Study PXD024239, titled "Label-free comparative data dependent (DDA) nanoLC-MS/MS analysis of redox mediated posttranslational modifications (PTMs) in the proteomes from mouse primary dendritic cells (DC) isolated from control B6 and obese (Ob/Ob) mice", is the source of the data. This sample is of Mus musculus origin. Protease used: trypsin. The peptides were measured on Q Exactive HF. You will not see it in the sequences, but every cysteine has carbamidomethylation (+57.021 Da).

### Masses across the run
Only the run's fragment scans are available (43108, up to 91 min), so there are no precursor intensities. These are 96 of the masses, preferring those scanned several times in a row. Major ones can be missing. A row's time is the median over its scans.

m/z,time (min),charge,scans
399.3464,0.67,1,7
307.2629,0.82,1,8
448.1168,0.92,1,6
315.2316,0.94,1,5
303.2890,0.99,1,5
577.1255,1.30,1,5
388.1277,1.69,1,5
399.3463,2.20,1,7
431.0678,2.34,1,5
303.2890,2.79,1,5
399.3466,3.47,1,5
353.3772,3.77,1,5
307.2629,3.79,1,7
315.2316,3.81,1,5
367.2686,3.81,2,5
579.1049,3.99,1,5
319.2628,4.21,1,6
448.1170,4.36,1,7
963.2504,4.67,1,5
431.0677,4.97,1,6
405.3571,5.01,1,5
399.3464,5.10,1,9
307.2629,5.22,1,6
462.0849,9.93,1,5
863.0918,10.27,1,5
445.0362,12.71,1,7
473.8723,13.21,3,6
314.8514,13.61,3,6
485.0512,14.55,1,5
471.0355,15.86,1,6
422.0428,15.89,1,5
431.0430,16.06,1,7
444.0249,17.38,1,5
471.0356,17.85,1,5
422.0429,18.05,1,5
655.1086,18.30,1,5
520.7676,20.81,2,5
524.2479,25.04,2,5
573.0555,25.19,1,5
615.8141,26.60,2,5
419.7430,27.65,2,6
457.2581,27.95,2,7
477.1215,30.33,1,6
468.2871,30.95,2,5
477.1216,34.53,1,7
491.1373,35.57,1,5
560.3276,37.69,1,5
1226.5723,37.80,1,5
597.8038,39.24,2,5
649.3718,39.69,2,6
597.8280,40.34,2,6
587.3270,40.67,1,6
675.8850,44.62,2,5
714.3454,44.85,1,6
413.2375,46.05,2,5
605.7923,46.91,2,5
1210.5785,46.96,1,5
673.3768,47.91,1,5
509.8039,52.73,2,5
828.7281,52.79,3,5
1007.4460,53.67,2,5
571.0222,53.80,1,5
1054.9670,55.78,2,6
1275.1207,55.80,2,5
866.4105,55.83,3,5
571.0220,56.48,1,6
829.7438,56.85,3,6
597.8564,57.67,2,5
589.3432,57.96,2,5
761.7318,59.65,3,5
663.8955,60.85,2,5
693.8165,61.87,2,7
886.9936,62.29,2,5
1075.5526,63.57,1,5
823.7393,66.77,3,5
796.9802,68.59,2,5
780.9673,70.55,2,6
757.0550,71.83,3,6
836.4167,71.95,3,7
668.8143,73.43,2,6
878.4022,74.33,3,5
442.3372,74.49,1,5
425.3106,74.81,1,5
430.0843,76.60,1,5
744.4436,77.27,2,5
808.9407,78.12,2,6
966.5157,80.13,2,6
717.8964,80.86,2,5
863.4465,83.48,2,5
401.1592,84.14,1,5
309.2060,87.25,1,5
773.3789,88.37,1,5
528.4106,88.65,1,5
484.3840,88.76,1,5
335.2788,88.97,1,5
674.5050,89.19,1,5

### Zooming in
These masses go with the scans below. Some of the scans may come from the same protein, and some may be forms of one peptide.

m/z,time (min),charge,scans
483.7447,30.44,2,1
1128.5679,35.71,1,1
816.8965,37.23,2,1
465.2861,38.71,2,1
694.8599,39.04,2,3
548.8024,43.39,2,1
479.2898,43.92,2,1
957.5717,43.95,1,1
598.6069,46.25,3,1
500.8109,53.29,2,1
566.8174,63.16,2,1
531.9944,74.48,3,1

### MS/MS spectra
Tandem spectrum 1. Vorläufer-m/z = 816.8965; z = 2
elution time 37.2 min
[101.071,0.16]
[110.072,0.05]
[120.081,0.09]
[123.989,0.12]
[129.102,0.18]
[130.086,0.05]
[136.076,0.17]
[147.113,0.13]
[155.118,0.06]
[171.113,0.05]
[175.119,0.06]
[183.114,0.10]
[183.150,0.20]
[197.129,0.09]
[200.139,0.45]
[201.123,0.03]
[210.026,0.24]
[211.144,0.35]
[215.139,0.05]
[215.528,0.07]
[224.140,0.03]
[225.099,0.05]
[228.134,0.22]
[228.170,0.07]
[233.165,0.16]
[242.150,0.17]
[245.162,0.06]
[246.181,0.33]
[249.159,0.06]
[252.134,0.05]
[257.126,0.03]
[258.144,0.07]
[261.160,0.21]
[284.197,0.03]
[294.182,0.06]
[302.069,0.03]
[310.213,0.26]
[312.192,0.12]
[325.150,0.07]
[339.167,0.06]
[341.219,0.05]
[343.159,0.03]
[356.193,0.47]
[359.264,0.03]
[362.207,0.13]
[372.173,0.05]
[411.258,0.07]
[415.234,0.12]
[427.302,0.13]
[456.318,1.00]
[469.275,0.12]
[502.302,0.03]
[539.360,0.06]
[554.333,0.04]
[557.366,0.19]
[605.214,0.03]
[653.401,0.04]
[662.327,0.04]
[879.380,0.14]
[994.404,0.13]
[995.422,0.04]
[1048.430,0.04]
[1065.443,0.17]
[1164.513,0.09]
Ion assignments:
imm(Q) 101.071
y1-H2O+ 129.102
y1-NH3+ 130.086
y1+ 147.113
a2+ 200.139
b2+ 228.134
y2-NH3+ 258.144
internal-LVA 284.197
b3-NH3+ 339.167
internal-QLV 341.219
internal-VADG 343.159
b3+ 356.193
b4+ 469.275
y4+ 502.302
y5+ 662.327
y7+ 879.380
y8+ 994.404
y9+ 1065.443
y10+ 1164.513
Interpretation: NIQLVADGCCNLQK - 99%

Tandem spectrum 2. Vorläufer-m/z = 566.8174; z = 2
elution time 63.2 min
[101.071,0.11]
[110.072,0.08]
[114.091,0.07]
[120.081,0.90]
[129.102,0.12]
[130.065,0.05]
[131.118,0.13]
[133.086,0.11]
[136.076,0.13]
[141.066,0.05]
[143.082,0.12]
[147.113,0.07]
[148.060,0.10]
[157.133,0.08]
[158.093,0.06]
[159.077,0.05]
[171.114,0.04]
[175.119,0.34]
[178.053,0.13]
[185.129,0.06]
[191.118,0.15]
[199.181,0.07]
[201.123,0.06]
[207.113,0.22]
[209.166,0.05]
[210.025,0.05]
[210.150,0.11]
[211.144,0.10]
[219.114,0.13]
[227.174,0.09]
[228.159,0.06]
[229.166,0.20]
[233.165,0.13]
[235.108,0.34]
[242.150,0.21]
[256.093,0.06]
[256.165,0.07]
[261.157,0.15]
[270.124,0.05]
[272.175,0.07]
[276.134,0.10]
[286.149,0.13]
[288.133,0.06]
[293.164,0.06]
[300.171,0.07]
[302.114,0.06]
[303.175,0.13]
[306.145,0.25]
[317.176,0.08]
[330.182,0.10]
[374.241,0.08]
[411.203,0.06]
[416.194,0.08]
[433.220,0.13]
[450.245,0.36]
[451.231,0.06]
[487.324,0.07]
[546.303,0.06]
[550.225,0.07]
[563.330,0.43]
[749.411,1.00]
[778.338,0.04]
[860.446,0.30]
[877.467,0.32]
Ion assignments:
imm(Q) 101.071
imm(F) 120.081
b2+ 143.082
internal-AL-CO 157.133
y1-NH3+ 158.093
y1+ 175.119
internal-AL 185.129
internal-LF-CO 233.165
internal-LQ 242.150
b3+ 256.165
internal-LF 261.157
internal-WL-CO 272.175
internal-FQ 276.134
y2-NH3+ 286.149
internal-WL 300.171
y2+ 303.175
y3-NH3+ 433.220
y3+ 450.245
y4-NH3+ 546.303
y4+ 563.330
y5+ 749.411
y6-NH3+ 860.446
y6+ 877.467
Interpretation: AALQWLFQR - 99%

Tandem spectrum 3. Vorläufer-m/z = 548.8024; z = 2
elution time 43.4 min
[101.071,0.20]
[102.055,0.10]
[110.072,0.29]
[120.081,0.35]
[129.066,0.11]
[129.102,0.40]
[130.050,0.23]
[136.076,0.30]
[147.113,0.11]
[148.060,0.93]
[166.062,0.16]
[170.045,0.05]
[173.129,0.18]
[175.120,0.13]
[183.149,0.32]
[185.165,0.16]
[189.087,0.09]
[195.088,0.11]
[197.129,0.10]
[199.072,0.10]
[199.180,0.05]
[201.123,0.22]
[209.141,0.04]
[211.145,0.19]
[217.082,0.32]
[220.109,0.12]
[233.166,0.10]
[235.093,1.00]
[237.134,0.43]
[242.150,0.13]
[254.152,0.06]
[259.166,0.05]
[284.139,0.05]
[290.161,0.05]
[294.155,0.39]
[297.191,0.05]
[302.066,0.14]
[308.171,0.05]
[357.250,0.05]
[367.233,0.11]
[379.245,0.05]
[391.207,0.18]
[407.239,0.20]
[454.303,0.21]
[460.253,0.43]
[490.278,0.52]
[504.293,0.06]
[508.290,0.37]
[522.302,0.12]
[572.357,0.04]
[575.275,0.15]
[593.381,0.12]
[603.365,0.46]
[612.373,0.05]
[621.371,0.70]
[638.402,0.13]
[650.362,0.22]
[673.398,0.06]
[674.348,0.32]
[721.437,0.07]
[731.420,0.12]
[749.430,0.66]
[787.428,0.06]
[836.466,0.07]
Ion assignments:
imm(Q) 101.071
imm(E) 102.055
imm(H) 110.072
y1-H2O+ 130.050
y1+ 148.060
internal-IS-CO 173.129
internal-HG 195.088
internal-IS 201.123
a2+ 209.141
y2-H2O+ 217.082
y2+ 235.093
b2+ 237.134
internal-LQ 242.150
b3+ 294.155
internal-HGL 308.171
a4+ 379.245
b4+ 407.239
b5-H2O+ 490.278
b5+ 508.290
a6+ 593.381
b6-H2O+ 603.365
b6+ 621.371
a7+ 721.437
b7-H2O+ 731.420
b7+ 749.430
Interpretation: VHGLTLQISE - 99%

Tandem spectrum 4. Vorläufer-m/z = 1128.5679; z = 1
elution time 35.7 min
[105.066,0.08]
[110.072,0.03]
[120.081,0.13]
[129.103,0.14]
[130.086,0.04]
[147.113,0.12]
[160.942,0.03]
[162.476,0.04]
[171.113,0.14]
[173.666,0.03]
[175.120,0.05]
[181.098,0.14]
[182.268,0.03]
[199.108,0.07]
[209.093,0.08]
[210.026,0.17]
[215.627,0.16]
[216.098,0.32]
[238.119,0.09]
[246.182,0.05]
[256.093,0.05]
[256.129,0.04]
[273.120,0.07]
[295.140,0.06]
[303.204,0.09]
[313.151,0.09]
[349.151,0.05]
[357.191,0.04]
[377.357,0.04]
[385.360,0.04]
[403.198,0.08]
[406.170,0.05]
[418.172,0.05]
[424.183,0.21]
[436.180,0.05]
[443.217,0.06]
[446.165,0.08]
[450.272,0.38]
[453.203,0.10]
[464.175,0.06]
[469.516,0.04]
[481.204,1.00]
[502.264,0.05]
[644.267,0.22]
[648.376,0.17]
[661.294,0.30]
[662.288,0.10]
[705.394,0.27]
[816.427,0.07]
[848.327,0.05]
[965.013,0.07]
Ion assignments:
imm(F) 120.081
y1-H2O+ 129.103
y1+ 147.113
internal-PT-CO 171.113
a2+ 181.098
internal-PT 199.108
b2+ 209.093
internal-SQ 216.098
internal-GPT-H2O 238.119
y2+ 246.182
internal-GPT 256.129
internal-SQG 273.120
internal-PSQ-H2O 295.140
y3+ 303.204
internal-PSQ 313.151
internal-GPTF 403.198
b4+ 424.183
y4+ 450.272
b5-NH3+ 464.175
b5+ 481.204
internal-PTFGV 502.264
y6+ 648.376
b7-H2O+ 661.294
y7+ 705.394
y8-NH3+ 816.427
Interpretation: [Gln->pyro-Glu]-QPSQGPTFGVK - 99%

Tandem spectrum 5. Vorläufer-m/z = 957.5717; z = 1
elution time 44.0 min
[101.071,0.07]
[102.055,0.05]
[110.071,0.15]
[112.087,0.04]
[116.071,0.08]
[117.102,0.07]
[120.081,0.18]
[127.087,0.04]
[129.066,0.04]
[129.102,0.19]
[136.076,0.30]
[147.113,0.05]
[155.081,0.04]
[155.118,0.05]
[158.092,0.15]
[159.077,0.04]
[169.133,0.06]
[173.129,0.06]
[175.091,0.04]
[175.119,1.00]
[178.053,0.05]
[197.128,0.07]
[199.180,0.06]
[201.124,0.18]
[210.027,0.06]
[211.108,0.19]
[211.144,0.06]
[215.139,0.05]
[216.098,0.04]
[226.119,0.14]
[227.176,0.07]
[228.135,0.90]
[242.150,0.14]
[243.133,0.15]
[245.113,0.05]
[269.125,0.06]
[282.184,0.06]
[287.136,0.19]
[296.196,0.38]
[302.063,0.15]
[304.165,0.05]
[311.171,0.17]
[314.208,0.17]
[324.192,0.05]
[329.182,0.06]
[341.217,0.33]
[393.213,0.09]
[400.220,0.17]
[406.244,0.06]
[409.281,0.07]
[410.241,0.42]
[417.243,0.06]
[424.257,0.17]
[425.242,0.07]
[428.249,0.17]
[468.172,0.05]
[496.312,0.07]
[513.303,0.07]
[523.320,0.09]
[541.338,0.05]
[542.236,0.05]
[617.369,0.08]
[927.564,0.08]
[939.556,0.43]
Ion assignments:
imm(Q) 101.071
imm(E) 102.055
imm(R-NH3) 112.087
internal-LS-CO 173.129
y1+ 175.119
internal-LL-CO 199.180
internal-LS 201.124
internal-LE-CO 215.139
internal-LL 227.176
b2+ 228.135
internal-QL 242.150
internal-LE 243.133
internal-LSL-H2O 296.196
y2+ 304.165
internal-QLS-H2O 311.171
internal-LSL 314.208
internal-QLS 329.182
b3+ 341.217
b4-H2O+ 410.241
y3+ 417.243
b4+ 428.249
y4-NH3+ 513.303
b5-H2O+ 523.320
b5+ 541.338
y5+ 617.369
precursor-H2O+ 939.556
Interpretation: VQLSLLER - 99%

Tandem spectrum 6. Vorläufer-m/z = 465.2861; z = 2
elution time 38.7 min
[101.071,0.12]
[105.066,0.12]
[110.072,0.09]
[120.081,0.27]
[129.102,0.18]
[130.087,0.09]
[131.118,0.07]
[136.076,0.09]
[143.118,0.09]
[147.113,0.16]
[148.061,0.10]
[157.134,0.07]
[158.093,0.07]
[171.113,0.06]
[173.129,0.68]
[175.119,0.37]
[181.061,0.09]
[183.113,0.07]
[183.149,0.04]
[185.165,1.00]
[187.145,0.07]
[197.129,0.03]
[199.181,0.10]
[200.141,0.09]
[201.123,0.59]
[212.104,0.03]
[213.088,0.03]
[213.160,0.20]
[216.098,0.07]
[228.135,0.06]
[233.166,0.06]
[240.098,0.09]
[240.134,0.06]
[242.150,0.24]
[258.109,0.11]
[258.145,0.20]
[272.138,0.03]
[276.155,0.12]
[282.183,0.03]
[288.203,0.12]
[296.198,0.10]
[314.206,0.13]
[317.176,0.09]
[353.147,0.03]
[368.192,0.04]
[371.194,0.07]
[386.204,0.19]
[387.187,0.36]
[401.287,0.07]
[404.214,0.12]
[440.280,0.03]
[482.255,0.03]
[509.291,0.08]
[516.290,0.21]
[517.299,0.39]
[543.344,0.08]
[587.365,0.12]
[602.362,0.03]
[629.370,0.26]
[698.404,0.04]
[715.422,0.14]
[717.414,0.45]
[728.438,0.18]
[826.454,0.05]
Ion assignments:
imm(Q) 101.071
y1-H2O+ 129.102
y1-NH3+ 130.087
y1+ 147.113
a2+ 185.165
b2+ 213.160
y2-H2O+ 258.145
y2+ 276.155
b3-H2O+ 282.183
internal-LSL-H2O 296.198
internal-LSL 314.206
internal-LQE 371.194
y3-H2O+ 386.204
y3-NH3+ 387.187
y3+ 404.214
y4+ 517.299
y6+ 717.414
Interpretation: VLSLLQEK - 95%

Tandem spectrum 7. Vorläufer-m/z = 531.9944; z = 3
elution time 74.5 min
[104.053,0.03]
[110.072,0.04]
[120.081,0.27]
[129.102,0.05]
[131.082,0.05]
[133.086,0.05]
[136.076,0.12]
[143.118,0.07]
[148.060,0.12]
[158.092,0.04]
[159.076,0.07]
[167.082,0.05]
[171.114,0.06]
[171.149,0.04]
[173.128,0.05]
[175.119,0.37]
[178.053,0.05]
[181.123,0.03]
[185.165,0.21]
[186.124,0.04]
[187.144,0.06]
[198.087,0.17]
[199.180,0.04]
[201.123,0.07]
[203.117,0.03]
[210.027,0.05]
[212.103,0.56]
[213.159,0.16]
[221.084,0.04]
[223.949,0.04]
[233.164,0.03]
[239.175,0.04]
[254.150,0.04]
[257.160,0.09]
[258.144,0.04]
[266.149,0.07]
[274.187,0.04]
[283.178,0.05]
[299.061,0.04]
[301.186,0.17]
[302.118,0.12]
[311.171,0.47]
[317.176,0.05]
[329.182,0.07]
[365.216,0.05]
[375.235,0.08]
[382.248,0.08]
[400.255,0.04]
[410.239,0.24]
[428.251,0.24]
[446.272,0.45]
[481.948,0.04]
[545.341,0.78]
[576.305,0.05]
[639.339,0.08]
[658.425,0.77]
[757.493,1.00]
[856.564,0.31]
Ion assignments:
a2+ 131.082
internal-GL-CO 143.118
y1-NH3+ 158.092
b2+ 159.076
internal-GL 171.114
internal-TV-CO 173.128
y1+ 175.119
internal-LV-CO 185.165
b3-H2O+ 198.087
internal-TV 201.123
internal-PN 212.103
internal-LV 213.159
y2-NH3+ 257.160
internal-SGL 258.144
y2+ 274.187
a4+ 301.186
b4-H2O+ 311.171
b4+ 329.182
y3+ 375.235
a5+ 400.255
b5-H2O+ 410.239
b5+ 428.251
y4+ 446.272
y5+ 545.341
y6+ 658.425
y7+ 757.493
y8+ 856.564
Interpretation: ASGLVPNVVVLVATVR - 99%

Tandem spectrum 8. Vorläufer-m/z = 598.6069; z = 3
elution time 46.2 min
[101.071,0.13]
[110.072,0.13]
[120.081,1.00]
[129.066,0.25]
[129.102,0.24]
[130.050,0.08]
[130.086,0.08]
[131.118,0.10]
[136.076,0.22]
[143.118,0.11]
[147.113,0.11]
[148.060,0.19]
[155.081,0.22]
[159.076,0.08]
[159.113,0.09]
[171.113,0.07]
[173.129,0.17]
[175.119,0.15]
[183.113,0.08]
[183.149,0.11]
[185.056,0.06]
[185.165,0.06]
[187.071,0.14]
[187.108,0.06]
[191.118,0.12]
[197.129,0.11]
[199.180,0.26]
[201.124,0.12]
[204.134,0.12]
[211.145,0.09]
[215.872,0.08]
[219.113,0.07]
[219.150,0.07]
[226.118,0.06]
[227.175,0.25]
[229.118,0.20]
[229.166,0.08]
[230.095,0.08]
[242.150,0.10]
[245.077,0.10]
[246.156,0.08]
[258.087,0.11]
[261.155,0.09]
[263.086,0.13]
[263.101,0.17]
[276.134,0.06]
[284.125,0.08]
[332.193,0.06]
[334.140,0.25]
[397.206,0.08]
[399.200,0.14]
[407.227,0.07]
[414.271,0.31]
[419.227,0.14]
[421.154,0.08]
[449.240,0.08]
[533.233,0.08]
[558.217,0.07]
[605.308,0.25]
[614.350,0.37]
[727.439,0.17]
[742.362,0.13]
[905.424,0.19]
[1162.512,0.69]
Ion assignments:
a2+ 101.071
imm(H) 110.072
imm(F) 120.081
b2+ 129.066
y1-H2O+ 129.102
y1-NH3+ 130.086
imm(Y) 136.076
y1+ 147.113
y2-NH3+ 187.108
y2+ 204.134
y3+ 261.155
internal-GAF 276.134
y4+ 332.193
internal-AFD 334.140
y5+ 419.227
internal-PCY 421.154
b6+ 533.233
internal-PCYH 558.217
y6+ 605.308
y7+ 742.362
y8+ 905.424
y10+ 1162.512
Interpretation: AGAFDAVPCYHWSAGGK - 99%

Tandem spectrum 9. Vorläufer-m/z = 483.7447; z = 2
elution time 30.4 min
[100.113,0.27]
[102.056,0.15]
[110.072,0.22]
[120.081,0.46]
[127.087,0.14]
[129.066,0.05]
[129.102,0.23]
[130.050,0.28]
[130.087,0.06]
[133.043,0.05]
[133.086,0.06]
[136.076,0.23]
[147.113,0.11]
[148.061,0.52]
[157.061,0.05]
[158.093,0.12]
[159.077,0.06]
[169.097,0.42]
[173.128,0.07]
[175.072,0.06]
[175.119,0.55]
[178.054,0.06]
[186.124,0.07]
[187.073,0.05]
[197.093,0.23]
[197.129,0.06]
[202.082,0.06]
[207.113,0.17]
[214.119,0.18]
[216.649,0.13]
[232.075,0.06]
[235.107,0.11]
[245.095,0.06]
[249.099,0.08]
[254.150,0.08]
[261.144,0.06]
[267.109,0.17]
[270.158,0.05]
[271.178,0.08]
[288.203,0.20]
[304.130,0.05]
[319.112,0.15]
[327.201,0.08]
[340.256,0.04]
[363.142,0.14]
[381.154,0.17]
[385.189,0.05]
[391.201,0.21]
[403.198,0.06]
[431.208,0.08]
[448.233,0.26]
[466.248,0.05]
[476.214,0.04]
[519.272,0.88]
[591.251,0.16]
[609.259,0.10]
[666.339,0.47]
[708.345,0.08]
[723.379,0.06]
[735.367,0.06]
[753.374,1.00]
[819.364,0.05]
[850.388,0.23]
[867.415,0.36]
Ion assignments:
imm(F) 120.081
imm(C(cam)) 133.043
y1-NH3+ 158.093
y1+ 175.119
a2+ 186.124
b2-NH3+ 197.093
internal-NS 202.082
internal-SF-CO 207.113
b2+ 214.119
internal-AC 232.075
internal-SF 235.107
y2-NH3+ 271.178
y2+ 288.203
y3-NH3+ 431.208
y3+ 448.233
y4+ 519.272
y5+ 666.339
y6-H2O+ 735.367
y6+ 753.374
y7-NH3+ 850.388
y7+ 867.415
Interpretation: VNSFACLR - 99%

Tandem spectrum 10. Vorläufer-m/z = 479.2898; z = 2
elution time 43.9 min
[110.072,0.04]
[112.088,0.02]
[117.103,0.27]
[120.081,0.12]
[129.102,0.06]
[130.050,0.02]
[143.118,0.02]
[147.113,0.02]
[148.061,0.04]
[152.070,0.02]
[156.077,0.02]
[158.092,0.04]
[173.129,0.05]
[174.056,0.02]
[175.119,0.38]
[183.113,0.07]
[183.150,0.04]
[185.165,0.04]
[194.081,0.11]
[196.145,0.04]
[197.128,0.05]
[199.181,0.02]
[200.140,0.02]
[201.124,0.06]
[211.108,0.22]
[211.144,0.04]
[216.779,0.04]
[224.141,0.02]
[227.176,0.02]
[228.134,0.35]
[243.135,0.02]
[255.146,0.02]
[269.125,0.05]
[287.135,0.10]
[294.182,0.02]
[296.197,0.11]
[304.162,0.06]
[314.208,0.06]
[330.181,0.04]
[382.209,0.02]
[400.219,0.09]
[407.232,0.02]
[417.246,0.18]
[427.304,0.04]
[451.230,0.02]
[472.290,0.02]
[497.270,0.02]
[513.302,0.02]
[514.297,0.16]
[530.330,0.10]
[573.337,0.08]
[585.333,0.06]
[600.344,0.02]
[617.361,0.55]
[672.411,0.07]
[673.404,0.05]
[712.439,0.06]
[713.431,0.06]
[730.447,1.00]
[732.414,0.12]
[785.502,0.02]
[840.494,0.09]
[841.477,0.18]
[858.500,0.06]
Same neutral mass as scan 5, in a different charge state and at about the same time. Shared peaks include scan 5's b2+, y1+, y2+, y3+ and y5+.
Ion assignments:
imm(R-NH3) 112.088
y1-NH3+ 158.092
internal-LS-CO 173.129
y1+ 175.119
internal-LS-H2O 183.113
internal-LL-CO 199.181
a2+ 200.140
internal-LS 201.124
b2-NH3+ 211.108
internal-LL 227.176
b2+ 228.134
internal-LE 243.135
y2-NH3+ 287.135
internal-LSL-H2O 296.197
y2+ 304.162
internal-LSL 314.208
y3-NH3+ 400.219
y3+ 417.246
y4-NH3+ 513.302
y4+ 530.330
y5+ 617.361
y6-H2O+ 712.439
y6+ 730.447
y7-H2O+ 840.494
y7-NH3+ 841.477
y7+ 858.500
Interpretation: VQLSLLER - 99%

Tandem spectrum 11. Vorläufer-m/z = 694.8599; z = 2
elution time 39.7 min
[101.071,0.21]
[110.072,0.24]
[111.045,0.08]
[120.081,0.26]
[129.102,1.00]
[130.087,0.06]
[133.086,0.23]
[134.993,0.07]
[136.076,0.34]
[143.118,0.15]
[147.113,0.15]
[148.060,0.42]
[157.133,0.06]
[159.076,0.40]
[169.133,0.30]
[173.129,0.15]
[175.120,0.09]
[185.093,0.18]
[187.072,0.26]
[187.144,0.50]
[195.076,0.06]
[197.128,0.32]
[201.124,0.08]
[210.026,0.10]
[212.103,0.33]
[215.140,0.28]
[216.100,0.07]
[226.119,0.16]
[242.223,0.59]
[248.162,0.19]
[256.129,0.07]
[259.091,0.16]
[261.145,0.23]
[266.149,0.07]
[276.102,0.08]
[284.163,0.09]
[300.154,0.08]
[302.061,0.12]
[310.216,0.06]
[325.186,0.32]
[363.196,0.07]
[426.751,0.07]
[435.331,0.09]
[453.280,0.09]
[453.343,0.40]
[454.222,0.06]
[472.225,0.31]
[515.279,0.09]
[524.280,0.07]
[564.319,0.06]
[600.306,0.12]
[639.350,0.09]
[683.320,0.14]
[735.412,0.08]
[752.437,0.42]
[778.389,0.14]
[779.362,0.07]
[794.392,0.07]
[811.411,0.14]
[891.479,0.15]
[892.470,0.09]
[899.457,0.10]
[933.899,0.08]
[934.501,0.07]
Ion assignments:
imm(Q) 101.071
y1+ 148.060
a2+ 159.076
b2+ 187.072
y2+ 261.145
b3+ 300.154
b6+ 639.350
b7-NH3+ 735.412
b7+ 752.437
b8+ 899.457
Interpretation: DAIKPNLM[Oxidation]QTLE - 99%

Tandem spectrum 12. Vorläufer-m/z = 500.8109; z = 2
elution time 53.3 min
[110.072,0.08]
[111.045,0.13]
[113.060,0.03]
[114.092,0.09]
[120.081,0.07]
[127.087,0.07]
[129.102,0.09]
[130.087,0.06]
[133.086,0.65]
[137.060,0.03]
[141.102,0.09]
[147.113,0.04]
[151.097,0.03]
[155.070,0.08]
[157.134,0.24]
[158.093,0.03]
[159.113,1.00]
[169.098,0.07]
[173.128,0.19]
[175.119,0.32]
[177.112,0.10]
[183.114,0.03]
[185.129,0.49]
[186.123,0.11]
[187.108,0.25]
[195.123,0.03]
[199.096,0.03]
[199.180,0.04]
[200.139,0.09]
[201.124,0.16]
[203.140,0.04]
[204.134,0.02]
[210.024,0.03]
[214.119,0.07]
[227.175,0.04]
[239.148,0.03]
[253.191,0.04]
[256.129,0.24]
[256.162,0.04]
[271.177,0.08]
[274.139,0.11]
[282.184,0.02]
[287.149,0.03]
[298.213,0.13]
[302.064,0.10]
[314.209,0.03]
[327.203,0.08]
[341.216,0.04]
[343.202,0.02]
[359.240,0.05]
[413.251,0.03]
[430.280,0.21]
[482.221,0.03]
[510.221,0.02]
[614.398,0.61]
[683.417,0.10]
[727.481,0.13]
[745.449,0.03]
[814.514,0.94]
Ion assignments:
internal-LA-CO 157.134
y1-NH3+ 158.093
a2+ 159.113
b2-H2O+ 169.098
internal-SL-CO 173.128
y1+ 175.119
internal-SL-H2O 183.114
internal-LA 185.129
b2+ 187.108
internal-LL-CO 199.180
internal-SL 201.124
internal-AAA 214.119
internal-LL 227.175
b3-H2O+ 256.129
y2-NH3+ 271.177
b3+ 274.139
internal-LLA 298.213
internal-SLL 314.209
internal-LAAA 327.203
y3+ 359.240
y4-NH3+ 413.251
y4+ 430.280
y6+ 614.398
y7+ 727.481
y8+ 814.514
Interpretation: SVSLLAAALR - 99%

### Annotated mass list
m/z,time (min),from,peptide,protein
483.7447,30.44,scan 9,VNSFACLR,Mthfd1l
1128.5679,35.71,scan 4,[Gln->pyro-Glu]-QPSQGPTFGVK,Mthfd1l
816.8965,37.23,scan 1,NIQLVADGCCNLQK,Mthfd1l
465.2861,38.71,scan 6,VLSLLQEK,Mthfd1l
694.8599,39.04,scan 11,DAIKPNLM[Oxidation]QTLE,Mthfd1l (or a close relative)
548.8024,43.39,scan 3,VHGLTLQISE,Mthfd1l
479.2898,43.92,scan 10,VQLSLLER,Mthfd1l
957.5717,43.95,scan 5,VQLSLLER,Mthfd1l
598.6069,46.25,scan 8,AGAFDAVPCYHWSAGGK,Mthfd1l
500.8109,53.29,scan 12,SVSLLAAALR,Mthfd1l
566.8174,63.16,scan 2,AALQWLFQR,Mthfd1l
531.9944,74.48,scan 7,ASGLVPNVVVLVATVR,Mthfd1l

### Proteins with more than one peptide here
- Scans 1, 2, 3, 4, 5, 6, 7, 8, 9, 10, 11 and 12: 11 peptides of Monofunctional C1-tetrahydrofolate synthase, mitochondrial (Mthfd1l, Q3V3R1). These scans cover residues 84-91, 152-161, 233-241, 316-325, 397-404, 445-463, 659-670, 729-744, 769-782 and 819-835 of its 977 residues. 1 of the peptides could also come from a close relative.